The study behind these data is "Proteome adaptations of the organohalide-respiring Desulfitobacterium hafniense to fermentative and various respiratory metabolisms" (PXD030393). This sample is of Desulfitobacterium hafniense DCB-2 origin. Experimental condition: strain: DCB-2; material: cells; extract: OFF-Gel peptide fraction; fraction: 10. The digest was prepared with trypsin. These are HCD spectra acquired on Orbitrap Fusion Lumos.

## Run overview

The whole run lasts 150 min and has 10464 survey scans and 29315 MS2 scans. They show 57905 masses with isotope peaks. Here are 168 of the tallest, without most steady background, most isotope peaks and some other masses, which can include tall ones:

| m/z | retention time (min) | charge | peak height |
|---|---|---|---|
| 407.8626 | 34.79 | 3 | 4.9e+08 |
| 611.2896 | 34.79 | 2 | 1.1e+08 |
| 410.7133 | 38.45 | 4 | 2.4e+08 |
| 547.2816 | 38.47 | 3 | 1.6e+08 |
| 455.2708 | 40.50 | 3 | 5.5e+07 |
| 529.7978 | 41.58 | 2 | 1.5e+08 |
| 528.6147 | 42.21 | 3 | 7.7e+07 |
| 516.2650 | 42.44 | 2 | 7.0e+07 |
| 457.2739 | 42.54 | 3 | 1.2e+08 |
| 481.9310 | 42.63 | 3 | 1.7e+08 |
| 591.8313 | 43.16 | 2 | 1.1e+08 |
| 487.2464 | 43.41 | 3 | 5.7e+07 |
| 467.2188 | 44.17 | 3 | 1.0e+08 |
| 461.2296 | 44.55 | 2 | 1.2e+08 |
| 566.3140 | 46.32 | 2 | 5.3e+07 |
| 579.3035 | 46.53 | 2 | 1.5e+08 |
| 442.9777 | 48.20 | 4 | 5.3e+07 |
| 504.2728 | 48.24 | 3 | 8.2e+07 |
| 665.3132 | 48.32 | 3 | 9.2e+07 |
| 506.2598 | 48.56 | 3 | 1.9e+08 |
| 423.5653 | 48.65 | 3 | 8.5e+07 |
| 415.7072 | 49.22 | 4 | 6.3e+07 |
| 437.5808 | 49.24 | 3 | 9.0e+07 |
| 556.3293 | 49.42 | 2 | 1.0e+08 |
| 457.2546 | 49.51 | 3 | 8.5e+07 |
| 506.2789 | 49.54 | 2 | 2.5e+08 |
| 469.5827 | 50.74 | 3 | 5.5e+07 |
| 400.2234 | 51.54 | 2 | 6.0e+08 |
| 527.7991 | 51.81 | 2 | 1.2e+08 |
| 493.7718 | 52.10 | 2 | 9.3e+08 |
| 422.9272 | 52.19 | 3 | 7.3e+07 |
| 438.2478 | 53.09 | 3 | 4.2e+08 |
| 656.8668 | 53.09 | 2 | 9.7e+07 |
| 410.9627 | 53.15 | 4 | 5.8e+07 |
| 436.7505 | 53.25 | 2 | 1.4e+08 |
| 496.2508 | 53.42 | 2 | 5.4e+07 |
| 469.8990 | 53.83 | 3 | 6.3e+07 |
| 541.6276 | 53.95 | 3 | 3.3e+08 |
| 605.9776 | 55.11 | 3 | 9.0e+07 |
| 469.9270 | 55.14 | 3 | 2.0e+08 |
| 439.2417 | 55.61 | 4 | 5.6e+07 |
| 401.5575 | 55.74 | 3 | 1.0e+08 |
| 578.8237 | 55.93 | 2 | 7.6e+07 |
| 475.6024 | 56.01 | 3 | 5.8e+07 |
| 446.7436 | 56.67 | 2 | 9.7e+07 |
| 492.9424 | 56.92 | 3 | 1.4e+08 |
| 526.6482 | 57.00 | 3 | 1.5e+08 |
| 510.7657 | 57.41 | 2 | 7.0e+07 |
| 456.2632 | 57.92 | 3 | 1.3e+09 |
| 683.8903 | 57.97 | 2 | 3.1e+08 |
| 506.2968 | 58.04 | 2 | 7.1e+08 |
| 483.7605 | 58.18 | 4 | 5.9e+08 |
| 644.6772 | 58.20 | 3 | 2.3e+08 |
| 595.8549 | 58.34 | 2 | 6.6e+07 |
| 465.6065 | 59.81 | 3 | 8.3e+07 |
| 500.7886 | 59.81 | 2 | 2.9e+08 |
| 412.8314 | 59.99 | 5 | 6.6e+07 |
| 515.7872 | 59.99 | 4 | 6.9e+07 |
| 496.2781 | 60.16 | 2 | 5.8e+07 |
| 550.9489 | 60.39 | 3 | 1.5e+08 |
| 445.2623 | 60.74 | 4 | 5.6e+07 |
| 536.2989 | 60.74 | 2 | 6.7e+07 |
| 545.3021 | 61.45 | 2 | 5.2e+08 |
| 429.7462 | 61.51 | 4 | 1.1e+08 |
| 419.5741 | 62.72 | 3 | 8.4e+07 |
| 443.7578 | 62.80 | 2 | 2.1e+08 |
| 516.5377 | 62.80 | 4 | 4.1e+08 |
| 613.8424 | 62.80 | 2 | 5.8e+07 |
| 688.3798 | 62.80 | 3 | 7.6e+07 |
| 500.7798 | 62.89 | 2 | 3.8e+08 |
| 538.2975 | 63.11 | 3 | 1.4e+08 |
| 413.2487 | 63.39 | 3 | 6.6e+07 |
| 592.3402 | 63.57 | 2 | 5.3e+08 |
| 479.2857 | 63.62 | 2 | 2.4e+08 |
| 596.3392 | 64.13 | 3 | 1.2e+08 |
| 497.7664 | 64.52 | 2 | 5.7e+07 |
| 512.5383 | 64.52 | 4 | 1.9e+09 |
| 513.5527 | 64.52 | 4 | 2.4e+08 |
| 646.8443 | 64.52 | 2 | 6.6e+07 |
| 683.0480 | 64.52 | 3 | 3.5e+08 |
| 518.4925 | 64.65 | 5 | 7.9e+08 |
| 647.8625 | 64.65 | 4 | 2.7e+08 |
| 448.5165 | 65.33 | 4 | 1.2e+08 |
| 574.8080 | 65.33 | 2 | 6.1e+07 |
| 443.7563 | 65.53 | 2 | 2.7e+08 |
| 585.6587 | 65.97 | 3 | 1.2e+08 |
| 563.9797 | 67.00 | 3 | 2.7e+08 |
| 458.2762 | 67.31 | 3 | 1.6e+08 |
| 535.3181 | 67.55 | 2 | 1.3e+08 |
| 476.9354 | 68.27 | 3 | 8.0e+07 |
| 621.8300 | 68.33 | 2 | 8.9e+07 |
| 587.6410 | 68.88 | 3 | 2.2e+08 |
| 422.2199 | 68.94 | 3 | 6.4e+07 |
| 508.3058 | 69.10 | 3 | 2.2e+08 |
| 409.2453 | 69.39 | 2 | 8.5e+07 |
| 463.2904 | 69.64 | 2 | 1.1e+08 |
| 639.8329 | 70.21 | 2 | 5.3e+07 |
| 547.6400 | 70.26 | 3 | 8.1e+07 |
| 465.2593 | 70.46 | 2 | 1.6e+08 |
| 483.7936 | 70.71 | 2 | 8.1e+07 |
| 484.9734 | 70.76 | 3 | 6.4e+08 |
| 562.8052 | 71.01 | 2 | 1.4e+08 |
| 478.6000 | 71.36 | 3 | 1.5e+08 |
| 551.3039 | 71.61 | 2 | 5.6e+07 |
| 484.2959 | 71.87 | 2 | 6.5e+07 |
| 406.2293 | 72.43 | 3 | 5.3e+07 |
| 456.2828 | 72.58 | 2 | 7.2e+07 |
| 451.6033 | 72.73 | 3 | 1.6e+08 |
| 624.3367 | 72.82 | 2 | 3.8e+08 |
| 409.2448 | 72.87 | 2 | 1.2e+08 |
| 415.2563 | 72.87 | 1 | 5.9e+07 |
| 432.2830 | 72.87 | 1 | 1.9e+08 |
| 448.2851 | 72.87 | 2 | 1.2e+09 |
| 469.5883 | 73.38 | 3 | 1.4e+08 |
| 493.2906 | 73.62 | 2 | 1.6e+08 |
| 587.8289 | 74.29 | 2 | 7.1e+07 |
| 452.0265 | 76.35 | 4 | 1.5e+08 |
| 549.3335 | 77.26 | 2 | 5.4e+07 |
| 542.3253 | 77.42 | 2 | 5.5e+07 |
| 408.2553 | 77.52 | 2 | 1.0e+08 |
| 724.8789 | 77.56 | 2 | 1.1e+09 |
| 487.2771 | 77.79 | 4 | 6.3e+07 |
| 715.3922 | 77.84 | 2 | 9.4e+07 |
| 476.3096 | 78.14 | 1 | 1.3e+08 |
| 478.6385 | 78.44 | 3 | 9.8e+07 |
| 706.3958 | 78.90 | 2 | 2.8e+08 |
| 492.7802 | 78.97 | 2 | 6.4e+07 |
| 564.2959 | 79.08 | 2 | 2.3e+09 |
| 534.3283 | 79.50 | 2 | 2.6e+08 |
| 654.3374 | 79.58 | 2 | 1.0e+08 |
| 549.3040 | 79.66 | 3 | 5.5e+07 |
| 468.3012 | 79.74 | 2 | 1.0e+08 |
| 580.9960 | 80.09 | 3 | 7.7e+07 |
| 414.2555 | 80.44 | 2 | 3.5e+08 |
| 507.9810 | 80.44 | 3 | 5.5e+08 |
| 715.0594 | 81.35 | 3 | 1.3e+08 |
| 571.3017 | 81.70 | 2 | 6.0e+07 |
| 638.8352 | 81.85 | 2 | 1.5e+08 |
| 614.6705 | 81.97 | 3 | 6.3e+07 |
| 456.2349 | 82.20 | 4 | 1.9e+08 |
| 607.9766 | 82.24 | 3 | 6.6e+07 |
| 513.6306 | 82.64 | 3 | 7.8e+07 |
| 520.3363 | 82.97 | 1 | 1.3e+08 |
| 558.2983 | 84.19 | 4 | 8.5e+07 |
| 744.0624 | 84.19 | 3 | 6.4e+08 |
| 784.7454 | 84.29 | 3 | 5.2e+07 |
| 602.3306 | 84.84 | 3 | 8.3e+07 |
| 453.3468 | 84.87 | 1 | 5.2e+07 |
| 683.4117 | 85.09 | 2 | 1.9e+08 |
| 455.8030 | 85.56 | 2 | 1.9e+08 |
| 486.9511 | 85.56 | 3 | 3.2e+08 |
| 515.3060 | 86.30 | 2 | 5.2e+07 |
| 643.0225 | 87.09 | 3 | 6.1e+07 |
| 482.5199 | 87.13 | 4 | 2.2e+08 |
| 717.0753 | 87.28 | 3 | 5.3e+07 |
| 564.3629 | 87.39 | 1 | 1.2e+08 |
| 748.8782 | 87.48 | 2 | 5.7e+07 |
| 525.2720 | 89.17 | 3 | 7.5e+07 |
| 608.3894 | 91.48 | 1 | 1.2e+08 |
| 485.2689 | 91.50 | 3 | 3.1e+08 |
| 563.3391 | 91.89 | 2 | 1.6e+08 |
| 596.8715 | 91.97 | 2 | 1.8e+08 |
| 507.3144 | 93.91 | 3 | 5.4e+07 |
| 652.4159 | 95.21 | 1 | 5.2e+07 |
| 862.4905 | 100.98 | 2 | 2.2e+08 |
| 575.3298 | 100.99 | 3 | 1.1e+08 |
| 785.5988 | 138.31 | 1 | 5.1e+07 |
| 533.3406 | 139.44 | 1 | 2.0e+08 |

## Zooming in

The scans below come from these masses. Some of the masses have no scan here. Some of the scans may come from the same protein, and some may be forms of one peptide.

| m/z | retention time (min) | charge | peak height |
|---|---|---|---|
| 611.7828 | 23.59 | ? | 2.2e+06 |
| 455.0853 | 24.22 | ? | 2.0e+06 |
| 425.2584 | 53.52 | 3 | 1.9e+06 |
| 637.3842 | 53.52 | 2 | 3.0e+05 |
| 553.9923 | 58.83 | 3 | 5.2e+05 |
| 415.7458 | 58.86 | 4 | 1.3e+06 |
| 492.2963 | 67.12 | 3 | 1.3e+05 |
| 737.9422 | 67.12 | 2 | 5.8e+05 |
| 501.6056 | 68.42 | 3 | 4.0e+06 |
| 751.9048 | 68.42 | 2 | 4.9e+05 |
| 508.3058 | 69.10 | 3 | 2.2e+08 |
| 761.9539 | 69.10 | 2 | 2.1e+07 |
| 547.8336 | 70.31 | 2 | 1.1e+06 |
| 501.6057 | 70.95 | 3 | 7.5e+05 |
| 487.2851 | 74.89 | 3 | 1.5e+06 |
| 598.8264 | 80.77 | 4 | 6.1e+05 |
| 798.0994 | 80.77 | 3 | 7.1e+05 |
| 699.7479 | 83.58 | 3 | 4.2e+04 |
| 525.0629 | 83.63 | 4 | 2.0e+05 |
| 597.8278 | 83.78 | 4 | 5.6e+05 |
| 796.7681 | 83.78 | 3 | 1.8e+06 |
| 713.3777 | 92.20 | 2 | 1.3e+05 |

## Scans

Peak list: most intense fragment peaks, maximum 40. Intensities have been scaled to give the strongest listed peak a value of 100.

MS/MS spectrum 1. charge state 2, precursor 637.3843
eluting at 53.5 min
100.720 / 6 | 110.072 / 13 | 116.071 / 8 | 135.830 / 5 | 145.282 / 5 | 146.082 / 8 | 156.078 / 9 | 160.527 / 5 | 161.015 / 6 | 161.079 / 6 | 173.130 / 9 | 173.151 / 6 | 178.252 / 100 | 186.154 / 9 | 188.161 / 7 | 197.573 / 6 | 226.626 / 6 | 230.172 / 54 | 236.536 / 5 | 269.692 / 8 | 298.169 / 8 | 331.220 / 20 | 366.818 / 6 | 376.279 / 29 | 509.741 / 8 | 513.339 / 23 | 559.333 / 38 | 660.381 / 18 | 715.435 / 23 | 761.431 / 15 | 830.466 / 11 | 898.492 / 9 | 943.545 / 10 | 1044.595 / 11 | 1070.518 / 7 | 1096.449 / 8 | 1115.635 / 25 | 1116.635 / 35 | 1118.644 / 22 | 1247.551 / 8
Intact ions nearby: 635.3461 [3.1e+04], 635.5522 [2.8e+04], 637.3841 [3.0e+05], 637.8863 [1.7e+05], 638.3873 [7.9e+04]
Peak assignments: y1 376.279, y2 513.339, y4 715.435, y5 830.466, y6 943.545, b1 331.220, b3 559.333, b4 660.381, b5 761.431, b6 898.492, imm. H 110.072, cleaved tag 230.172
Candidate: (+229.16)-TIDTTHK(+229.16)
Match confidence: high

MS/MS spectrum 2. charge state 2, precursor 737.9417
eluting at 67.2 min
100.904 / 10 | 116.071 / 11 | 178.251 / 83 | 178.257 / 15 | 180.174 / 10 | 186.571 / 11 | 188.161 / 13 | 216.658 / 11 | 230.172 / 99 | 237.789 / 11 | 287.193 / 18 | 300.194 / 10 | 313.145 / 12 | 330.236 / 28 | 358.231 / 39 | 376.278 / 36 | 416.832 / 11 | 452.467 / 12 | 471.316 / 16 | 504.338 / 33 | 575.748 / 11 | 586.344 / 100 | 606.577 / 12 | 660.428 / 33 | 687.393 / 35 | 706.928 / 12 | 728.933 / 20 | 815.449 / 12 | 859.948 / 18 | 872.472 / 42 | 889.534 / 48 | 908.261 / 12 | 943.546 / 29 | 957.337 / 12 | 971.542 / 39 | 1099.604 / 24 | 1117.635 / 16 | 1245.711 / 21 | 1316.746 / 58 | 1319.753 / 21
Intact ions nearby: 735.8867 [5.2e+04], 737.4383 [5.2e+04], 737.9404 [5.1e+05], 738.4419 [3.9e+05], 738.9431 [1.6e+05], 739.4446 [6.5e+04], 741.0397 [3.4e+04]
Peak assignments: y1 376.278, y2 504.338, y4 660.428, y6 889.534, b1 287.193, b2 358.231, b3 471.316, b4 586.344, b5 687.393, b6 815.449, b7 872.472, b8 971.542, b9 1099.604, a2 330.236, a8 943.546, parent-H2O++ 728.933, cleaved tag 230.172
Candidate: (+229.16)-GALDTQGVQK(+229.16)
Match confidence: high

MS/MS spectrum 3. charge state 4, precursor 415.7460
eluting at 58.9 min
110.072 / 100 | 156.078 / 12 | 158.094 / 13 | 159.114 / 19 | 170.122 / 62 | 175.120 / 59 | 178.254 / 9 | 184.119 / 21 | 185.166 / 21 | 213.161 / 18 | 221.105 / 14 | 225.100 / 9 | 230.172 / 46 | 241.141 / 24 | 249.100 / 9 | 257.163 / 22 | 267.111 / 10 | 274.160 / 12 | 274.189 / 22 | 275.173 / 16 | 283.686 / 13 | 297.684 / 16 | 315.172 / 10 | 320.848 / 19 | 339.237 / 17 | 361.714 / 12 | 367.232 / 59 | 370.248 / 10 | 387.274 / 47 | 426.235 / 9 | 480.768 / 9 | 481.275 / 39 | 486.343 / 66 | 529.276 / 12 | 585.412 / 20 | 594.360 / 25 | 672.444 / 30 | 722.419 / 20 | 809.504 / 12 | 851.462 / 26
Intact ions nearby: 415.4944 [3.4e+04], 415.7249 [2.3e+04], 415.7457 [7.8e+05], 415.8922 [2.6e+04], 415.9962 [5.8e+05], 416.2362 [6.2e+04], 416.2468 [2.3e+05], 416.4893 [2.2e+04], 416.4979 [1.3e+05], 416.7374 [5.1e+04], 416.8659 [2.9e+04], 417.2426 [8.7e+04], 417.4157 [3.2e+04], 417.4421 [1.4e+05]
Peak assignments: y1 175.120, y2 274.189, y3 387.274, y4 486.343, y5 585.412, y6 672.444, y7 809.504, b1 367.232, b1++ 184.119, b2 481.275, b2++ 241.141, b3 594.360, b3++ 297.684, b4 722.419, b4++ 361.714, b5 851.462, b5++ 426.235, y1-NH3 158.094, y2-NH3 257.163, y3-NH3 370.248, b7-H2O++ 529.276, a1 339.237, internal-VL-CO 185.166, internal-VL 213.161, internal-HS 225.100, internal-EH-H2O 249.100, internal-EH 267.111, imm. H 110.072, cleaved tag 230.172
Candidate: (+229.16)-HNLQEHSVVLVR
Match confidence: high

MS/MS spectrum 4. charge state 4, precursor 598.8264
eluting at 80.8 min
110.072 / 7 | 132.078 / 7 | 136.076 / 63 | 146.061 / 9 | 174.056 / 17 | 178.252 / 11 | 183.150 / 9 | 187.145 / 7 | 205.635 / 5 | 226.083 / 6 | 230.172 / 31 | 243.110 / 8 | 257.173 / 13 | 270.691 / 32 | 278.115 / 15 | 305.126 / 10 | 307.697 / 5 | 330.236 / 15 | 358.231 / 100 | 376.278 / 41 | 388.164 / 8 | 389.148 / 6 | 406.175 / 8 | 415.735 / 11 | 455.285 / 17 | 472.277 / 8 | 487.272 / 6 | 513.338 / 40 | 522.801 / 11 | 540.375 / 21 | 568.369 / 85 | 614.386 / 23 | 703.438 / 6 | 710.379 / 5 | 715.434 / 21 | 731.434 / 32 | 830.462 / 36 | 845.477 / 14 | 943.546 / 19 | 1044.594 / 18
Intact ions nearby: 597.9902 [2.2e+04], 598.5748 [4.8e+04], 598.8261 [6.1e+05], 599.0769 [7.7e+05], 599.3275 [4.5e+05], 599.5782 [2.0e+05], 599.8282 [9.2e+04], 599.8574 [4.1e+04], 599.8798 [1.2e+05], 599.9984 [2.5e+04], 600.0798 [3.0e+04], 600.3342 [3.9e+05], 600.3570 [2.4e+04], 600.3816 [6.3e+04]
Relative to scan 1, the neutral mass is about 1118.52 Da heavier. Recurring here: scan 1's y1, y2, y4, y5 and y6.
Peak assignments: y1 376.278, y2 513.338, y2++ 257.173, y3 614.386, y3++ 307.697, y4 715.434, y5 830.462, y5++ 415.735, y6 943.546, y6++ 472.277, y7 1044.594, y7++ 522.801, y10++ 710.379, b1 358.231, b2 455.285, b3 568.369, b4 731.434, b5 845.477, a1 330.236, a3 540.375, a4 703.438, internal-NQ 243.110, internal-YN 278.115, internal-NW(+3.99) 305.126, internal-YNQ 406.175, imm. H 110.072, imm. Y 136.076, cleaved tag 230.172
Candidate: (+229.16)-QPIYNQANW(+3.99)TIDTTHK(+229.16)
Match confidence: fairly high

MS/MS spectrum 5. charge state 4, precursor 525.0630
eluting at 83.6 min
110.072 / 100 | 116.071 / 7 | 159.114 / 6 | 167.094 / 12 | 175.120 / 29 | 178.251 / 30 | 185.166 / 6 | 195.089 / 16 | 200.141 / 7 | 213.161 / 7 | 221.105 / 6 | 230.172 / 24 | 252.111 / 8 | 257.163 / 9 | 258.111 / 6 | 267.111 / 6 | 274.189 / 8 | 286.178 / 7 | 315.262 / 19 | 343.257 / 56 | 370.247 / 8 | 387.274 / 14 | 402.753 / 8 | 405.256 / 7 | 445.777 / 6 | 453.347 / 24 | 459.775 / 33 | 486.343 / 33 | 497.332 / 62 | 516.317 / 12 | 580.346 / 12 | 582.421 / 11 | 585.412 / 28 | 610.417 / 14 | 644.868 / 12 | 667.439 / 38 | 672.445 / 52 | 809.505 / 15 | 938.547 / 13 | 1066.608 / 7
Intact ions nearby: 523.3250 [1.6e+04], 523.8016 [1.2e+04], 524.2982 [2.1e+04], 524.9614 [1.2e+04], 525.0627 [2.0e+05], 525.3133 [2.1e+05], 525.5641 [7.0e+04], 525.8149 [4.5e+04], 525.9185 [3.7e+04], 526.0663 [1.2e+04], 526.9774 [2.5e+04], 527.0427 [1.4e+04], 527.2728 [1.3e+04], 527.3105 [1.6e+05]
Relative to scan 3, this peptide measures about 437.27 Da heavier. The peaks in common include scan 3's y1, y2, y3, y4, y5, y6 and y7. Moved by the same mass, divided by the ion's charge: that scan's b1++ to 402.753 (b6++ here), b2++ to 459.775 (b7++ here), b3++ to 516.317 (b8++ here), b4++ to 580.346 (b9++ here), b5++ to 644.868 (b10++ here).
Peak assignments: y1 175.120, y2 274.189, y3 387.274, y4 486.343, y5 585.412, y6 672.445, y7 809.505, y7++ 405.256, y8 938.547, y9 1066.608, b1 343.257, b3 497.332, b4 610.417, b5 667.439, b6++ 402.753, b7++ 459.775, b8++ 516.317, b9++ 580.346, b10++ 644.868, y2-NH3 257.163, y3-NH3 370.247, a1 315.262, a4 582.421, internal-GH-CO 167.094, internal-VL-CO 185.166, internal-GH 195.089, internal-VL 213.161, internal-HN 252.111, internal-QE 258.111, internal-EH 267.111, internal-SVV 286.178, imm. H 110.072, cleaved tag 230.172
Candidate: (+229.16)-IPGIGHNLQEHSVVLVR
Match confidence: high

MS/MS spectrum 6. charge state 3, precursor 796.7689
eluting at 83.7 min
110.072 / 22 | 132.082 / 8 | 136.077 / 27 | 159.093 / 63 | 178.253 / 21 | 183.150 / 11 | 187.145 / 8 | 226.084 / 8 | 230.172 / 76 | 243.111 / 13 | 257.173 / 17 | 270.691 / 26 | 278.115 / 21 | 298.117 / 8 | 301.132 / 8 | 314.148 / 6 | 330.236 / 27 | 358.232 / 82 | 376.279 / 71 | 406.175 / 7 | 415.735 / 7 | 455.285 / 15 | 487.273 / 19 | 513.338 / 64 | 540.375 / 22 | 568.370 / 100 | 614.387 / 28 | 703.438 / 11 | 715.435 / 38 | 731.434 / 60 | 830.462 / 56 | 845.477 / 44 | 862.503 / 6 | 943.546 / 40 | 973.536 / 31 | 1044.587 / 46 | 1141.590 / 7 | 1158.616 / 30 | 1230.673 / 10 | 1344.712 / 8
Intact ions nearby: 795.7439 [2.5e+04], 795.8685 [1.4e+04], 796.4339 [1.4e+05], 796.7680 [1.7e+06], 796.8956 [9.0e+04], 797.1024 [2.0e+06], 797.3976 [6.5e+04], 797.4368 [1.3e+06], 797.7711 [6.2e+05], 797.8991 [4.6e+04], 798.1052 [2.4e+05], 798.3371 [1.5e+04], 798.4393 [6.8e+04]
Compared with scan 4, this peptide measures about 3.99 Da lighter. The peaks in common include scan 4's y1, y2, y2++, y3, y4, y5, y5++ and y6.
Peak assignments: y1 376.279, y2 513.338, y2++ 257.173, y3 614.387, y4 715.435, y5 830.462, y5++ 415.735, y6 943.546, y8 1230.673, b1 358.232, b2 455.285, b3 568.370, b4 731.434, b5 845.477, b6 973.536, b8 1158.616, b8-NH3 1141.590, a1 330.236, a3 540.375, a4 703.438, internal-NQ 243.111, internal-YN 278.115, internal-NW 301.132, internal-NQA 314.148, internal-YNQ 406.175, imm. H 110.072, imm. Y 136.077, imm. W 159.093, cleaved tag 230.172
Candidate: (+229.16)-QPIYNQANWTIDTTHK(+229.16)
Match confidence: high

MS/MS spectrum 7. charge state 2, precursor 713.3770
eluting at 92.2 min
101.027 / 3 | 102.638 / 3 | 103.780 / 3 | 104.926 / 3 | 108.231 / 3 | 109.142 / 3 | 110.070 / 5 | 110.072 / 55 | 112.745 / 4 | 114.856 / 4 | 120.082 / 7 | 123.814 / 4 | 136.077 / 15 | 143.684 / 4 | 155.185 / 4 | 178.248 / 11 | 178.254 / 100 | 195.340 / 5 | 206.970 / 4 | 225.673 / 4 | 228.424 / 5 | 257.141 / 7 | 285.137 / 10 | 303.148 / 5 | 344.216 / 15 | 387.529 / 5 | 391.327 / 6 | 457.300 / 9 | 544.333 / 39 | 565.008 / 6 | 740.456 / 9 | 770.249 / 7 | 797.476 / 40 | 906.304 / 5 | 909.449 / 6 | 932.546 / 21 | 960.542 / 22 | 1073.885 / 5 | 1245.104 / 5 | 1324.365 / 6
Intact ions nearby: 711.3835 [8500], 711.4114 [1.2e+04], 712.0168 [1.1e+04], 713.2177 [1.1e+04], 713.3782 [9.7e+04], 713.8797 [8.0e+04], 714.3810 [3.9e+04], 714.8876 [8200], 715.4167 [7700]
Peak assignments: b1 344.216, b2 457.300, b3 544.333, b5 740.456, b6 797.476, b7 960.542, a7 932.546, internal-HF-CO 257.141, internal-HF 285.137, imm. H 110.072, imm. F 120.082, imm. Y 136.077
Candidate: (+229.16)-NLSPVGYHFY
Match confidence: high

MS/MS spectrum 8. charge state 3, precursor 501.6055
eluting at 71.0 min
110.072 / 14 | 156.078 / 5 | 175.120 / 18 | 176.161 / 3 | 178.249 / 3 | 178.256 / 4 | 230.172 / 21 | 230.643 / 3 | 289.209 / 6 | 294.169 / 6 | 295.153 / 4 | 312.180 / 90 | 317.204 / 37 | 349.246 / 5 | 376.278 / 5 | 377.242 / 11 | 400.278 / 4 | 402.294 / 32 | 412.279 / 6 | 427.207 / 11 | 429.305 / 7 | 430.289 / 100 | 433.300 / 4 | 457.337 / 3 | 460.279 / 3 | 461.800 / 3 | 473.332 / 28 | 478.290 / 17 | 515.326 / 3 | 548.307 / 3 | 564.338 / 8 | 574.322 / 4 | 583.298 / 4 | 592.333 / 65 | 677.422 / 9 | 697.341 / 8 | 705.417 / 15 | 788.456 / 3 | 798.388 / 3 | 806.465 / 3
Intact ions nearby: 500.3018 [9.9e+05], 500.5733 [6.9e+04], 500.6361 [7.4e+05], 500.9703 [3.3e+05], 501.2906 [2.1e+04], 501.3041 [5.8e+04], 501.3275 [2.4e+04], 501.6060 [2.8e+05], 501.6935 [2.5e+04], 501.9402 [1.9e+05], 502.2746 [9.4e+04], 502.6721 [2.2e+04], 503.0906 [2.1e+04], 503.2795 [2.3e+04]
Peak assignments: y1 175.120, y2 312.180, y3 427.207, y5 583.298, y6 697.341, y7 798.388, b1 377.242, b2 478.290, b3 592.333, b4 705.417, b5 806.465, y2-H2O 294.169, y2-NH3 295.153, b2-H2O 460.279, b3-H2O 574.322, b5-H2O 788.456, a1 349.246, a3 564.338, a4 677.422, imm. H 110.072, cleaved tag 230.172
Candidate: (+229.16)-FTNLTNGVN(+0.98)HR
Match confidence: high

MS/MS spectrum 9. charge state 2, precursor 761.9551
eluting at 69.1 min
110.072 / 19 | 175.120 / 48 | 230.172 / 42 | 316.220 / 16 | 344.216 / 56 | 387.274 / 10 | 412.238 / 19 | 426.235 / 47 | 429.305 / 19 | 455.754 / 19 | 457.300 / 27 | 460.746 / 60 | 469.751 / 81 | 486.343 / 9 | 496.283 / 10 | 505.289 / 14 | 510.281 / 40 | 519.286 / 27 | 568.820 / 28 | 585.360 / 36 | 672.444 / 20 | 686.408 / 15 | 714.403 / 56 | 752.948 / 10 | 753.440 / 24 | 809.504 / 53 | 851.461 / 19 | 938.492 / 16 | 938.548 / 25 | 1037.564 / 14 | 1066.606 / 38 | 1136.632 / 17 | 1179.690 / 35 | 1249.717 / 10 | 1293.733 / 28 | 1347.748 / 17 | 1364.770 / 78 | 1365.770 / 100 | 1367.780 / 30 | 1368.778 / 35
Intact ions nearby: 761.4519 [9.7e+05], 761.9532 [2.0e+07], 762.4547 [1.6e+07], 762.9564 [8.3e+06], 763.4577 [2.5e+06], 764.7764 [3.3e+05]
Against scan 3, this peptide measures about 137.06 Da lighter. Recurring here: scan 3's y1, y3, y4, y6 and y7. Moved by the same mass: that scan's b2 to 344.216 (b1 here), b3 to 457.300 (b2 here), b4 to 585.360 (b3 here), b5 to 714.403 (b4 here).
Peak assignments: y1 175.120, y3 387.274, y4 486.343, y6 672.444, y7 809.504, y8 938.548, y9 1066.606, y10 1179.690, b1 344.216, b2 457.300, b3 585.360, b4 714.403, b5 851.461, b5++ 426.235, b6 938.492, b6++ 469.751, b7 1037.564, b7++ 519.286, b8 1136.632, b8++ 568.820, b9 1249.717, b6-H2O++ 460.746, b7-H2O++ 510.281, a1 316.220, a2 429.305, a4 686.408, parent-H2O++ 752.948, parent-NH3++ 753.440, imm. H 110.072, cleaved tag 230.172
Candidate: (+229.16)-NLQEHSVVLVR
Match confidence: high

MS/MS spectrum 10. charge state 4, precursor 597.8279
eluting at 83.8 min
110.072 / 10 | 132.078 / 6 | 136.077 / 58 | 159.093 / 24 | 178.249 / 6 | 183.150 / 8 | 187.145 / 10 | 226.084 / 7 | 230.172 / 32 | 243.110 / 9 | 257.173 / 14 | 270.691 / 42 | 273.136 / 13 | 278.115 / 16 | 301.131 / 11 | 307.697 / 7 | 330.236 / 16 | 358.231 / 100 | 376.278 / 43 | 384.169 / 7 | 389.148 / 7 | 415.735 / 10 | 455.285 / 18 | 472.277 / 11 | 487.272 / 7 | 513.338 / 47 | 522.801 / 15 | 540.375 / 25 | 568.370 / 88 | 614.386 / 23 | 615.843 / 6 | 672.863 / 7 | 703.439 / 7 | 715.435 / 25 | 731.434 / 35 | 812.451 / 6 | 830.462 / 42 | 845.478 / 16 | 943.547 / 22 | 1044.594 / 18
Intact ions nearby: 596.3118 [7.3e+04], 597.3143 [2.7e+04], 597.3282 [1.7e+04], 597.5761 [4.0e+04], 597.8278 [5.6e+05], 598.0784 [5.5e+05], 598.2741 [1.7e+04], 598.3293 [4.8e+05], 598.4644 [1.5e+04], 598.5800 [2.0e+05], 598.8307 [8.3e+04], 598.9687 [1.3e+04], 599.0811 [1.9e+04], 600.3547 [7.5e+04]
The same neutral mass as scan 6, in a different charge state and at about the same time. Recurring here: that scan's y1, y2, y2++, y3, y4, y5, y5++ and y6.
Peak assignments: y1 376.278, y2 513.338, y2++ 257.173, y3 614.386, y3++ 307.697, y4 715.435, y5 830.462, y5++ 415.735, y6 943.547, y6++ 472.277, y7 1044.594, y7++ 522.801, y8++ 615.843, y9++ 672.863, b1 358.231, b2 455.285, b3 568.370, b4 731.434, b5 845.478, y5-H2O 812.451, a1 330.236, a3 540.375, a4 703.439, internal-NQ 243.110, internal-NW-CO 273.136, internal-YN 278.115, internal-NW 301.131, imm. H 110.072, imm. Y 136.077, imm. W 159.093, cleaved tag 230.172
Candidate: (+229.16)-QPIYNQANWTIDTTHK(+229.16)
Match confidence: high

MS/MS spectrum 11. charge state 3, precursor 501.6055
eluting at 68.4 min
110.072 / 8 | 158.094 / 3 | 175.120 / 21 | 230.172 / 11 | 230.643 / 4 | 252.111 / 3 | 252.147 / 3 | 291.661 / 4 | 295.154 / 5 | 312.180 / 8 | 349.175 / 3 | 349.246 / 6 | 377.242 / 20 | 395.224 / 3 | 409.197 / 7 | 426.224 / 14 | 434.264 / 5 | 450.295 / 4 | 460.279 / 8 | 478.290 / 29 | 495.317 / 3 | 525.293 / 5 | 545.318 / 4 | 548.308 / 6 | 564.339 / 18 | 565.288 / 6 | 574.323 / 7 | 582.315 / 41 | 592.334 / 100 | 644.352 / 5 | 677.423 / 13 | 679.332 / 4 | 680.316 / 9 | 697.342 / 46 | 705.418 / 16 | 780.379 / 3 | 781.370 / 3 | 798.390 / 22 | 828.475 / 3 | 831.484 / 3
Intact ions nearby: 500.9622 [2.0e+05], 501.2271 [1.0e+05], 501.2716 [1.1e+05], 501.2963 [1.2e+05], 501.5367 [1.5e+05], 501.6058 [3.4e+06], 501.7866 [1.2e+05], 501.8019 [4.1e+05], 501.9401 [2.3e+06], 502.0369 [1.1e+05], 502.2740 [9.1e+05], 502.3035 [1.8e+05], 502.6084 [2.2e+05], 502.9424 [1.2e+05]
Same precursor as scan 8, but 3 min earlier. A modification may sit on another residue here, which would move the fragments between the two sites. Recurring here: scan 8's b1, b2, b3, b4, y1, y2, y6 and y7.
Peak assignments: y1 175.120, y2 312.180, y3 426.224, y4 525.293, y5 582.315, y5++ 291.661, y6 697.342, y6++ 349.175, y7 798.390, b1 377.242, b2 478.290, b3 592.334, b4 705.418, y1-NH3 158.094, y2-NH3 295.154, y3-NH3 409.197, y5-NH3 565.288, y6-NH3 680.316, y7-H2O 780.379, y7-NH3 781.370, b2-H2O 460.279, b3-H2O 574.323, a1 349.246, a2 450.295, a3 564.339, a4 677.423, internal-NH 252.111, imm. H 110.072, cleaved tag 230.172
Candidate: (+229.16)-FTNLTN(+0.98)GVNHR
Match confidence: high

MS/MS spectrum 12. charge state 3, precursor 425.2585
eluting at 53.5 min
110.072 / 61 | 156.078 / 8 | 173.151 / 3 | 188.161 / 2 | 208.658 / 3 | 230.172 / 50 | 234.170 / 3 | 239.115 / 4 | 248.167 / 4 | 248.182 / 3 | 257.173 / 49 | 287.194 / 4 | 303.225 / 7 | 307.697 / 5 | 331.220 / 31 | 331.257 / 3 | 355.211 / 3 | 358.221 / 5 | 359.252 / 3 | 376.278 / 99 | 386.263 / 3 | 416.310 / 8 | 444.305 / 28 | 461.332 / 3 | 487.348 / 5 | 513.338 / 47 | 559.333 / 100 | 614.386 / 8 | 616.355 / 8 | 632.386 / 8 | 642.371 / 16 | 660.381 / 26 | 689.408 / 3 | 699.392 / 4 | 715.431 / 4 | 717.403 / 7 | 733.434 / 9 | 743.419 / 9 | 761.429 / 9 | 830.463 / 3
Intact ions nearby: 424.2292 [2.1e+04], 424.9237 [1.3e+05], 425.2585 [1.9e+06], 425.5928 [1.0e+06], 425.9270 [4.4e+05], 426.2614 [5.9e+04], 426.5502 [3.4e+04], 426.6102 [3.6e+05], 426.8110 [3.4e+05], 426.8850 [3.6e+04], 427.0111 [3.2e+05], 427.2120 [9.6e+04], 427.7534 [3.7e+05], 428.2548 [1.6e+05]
The same neutral mass as scan 1, at another charge and at about the same time. The peaks in common include that scan's b1, b3, b4, b5, y1, y2, y4 and y5.
Peak assignments: y1 376.278, y2 513.338, y2++ 257.173, y3 614.386, y3++ 307.697, y4 715.431, y4++ 358.221, y5 830.463, b1 331.220, b2 444.305, b3 559.333, b4 660.381, b5 761.429, y1-NH3 359.252, b4-H2O 642.371, b5-H2O 743.419, a1 303.225, a2 416.310, a4 632.386, a5 733.434, internal-TH 239.115, imm. H 110.072, cleaved tag 230.172
Candidate: (+229.16)-TIDTTHK(+229.16)
Match confidence: high

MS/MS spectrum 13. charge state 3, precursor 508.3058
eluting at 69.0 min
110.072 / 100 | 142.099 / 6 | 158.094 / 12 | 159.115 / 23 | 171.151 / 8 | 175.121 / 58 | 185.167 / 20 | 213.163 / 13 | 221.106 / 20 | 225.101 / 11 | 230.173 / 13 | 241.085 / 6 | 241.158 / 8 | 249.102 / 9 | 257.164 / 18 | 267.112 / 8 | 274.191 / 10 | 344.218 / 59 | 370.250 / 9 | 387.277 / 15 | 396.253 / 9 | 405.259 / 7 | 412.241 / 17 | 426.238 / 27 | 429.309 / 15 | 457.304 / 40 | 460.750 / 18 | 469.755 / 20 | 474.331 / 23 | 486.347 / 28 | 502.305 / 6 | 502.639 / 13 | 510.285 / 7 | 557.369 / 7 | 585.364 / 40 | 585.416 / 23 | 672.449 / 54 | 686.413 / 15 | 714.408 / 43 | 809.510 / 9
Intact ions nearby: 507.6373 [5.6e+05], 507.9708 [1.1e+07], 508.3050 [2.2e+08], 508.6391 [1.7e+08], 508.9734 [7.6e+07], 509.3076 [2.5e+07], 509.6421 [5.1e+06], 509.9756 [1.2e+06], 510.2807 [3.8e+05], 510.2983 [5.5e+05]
The same neutral mass as scan 9, in a different charge state and at about the same time. Shared peaks include scan 9's b4, b5++, b6++, y1, y3, y4, y6 and y7.
Peak assignments: y1 175.121, y2 274.191, y3 387.277, y4 486.347, y5 585.416, y6 672.449, y7 809.510, y7++ 405.259, b1 344.218, b2 457.304, b3 585.364, b4 714.408, b5++ 426.238, b6++ 469.755, y1-NH3 158.094, y2-NH3 257.164, y3-NH3 370.250, y7-H2O++ 396.253, b6-H2O++ 460.750, b7-H2O++ 510.285, a2 429.309, a3 557.369, a4 686.413, parent-H2O+++ 502.305, internal-VL-CO 185.167, internal-VL 213.163, internal-HS 225.101, internal-EH-H2O 249.102, internal-EH 267.112, imm. H 110.072, cleaved tag 230.173
Candidate: (+229.16)-NLQEHSVVLVR
Match confidence: high

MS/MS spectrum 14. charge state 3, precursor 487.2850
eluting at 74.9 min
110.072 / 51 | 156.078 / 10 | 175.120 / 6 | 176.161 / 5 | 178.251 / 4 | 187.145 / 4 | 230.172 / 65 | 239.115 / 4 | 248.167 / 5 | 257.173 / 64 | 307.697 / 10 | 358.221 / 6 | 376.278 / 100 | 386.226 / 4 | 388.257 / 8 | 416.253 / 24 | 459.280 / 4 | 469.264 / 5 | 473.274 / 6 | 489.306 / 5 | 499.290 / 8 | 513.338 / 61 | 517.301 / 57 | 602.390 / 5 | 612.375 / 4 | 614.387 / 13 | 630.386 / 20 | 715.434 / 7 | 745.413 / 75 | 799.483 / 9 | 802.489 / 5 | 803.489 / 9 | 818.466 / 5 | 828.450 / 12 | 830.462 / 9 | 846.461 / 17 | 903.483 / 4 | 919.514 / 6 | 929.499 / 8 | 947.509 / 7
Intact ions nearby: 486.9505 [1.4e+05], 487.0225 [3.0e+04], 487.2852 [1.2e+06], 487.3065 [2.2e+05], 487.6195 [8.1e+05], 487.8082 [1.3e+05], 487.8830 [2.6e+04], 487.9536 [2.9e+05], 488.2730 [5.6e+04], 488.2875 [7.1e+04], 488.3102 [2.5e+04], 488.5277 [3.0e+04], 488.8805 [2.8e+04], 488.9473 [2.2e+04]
Relative to scan 1, the neutral mass is about 186.08 Da heavier. The peaks in common include scan 1's y1, y2, y4 and y5. Moved by the same mass: scan 1's b1 to 517.301 (b2 here), b3 to 745.413 (b4 here), b4 to 846.461 (b5 here), b5 to 947.509 (b6 here).
Peak assignments: y1 376.278, y2 513.338, y2++ 257.173, y3 614.387, y3++ 307.697, y4 715.434, y4++ 358.221, y5 830.462, b1 416.253, b2 517.301, b3 630.386, b4 745.413, b5 846.461, b6 947.509, b2-H2O 499.290, b3-H2O 612.375, b5-H2O 828.450, b6-H2O 929.499, a1 388.257, a2 489.306, a3 602.390, a5 818.466, a6 919.514, internal-TH 239.115, imm. H 110.072, cleaved tag 230.172
Candidate: (+229.16)-WTIDTTHK(+229.16)
Match confidence: high

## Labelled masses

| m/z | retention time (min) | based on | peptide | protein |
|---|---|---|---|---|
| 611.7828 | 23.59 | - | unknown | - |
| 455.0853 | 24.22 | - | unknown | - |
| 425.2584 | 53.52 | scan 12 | (+229.16)-TIDTTHK(+229.16) | aroK |
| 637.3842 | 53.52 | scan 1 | (+229.16)-TIDTTHK(+229.16) | aroK |
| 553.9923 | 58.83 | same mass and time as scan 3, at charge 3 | (+229.16)-HNLQEHSVVLVR | rpsL |
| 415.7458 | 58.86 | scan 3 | (+229.16)-HNLQEHSVVLVR | rpsL |
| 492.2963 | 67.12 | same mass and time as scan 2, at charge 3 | (+229.16)-GALDTQGVQK(+229.16) | rpsL |
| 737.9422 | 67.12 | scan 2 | (+229.16)-GALDTQGVQK(+229.16) | rpsL |
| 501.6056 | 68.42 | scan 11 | (+229.16)-FTNLTN(+0.98)GVNHR | Alpha-1,4 glucan phosphorylase (B8G1G6) |
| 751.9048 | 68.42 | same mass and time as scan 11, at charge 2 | (+229.16)-FTNLTN(+0.98)GVNHR | Alpha-1,4 glucan phosphorylase (B8G1G6) |
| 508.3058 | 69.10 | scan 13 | (+229.16)-NLQEHSVVLVR | rpsL |
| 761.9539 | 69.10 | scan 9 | (+229.16)-NLQEHSVVLVR | rpsL |
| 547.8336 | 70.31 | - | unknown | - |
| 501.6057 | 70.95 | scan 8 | (+229.16)-FTNLTNGVN(+0.98)HR | Alpha-1,4 glucan phosphorylase (B8G1G6) |
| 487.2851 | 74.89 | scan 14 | (+229.16)-WTIDTTHK(+229.16) | aroK |
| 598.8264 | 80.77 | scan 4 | (+229.16)-QPIYNQANW(+3.99)TIDTTHK(+229.16) | aroK |
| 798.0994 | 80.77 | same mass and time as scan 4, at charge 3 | (+229.16)-QPIYNQANW(+3.99)TIDTTHK(+229.16) | aroK |
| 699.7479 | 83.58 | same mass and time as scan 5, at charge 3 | (+229.16)-IPGIGHNLQEHSVVLVR | rpsL |
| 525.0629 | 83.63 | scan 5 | (+229.16)-IPGIGHNLQEHSVVLVR | rpsL |
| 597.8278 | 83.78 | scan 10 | (+229.16)-QPIYNQANWTIDTTHK(+229.16) | aroK |
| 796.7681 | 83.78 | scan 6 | (+229.16)-QPIYNQANWTIDTTHK(+229.16) | aroK |
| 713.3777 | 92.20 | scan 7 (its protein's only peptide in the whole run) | (+229.16)-NLSPVGYHFY | Sulfatase (B8G1H8) (rests on one peptide) |

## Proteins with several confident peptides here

- Scans 1, 4, 6, 10, 12 and 14: 3 peptides of Shikimate kinase (aroK, B8FQ91). These scans cover residues 168-183 of its 207 residues.
- Scans 2, 3, 5, 9 and 13: 4 peptides of Small ribosomal subunit protein uS12 (rpsL, B8G1W1). These scans cover residues 81-97 and 114-123 of its 140 residues.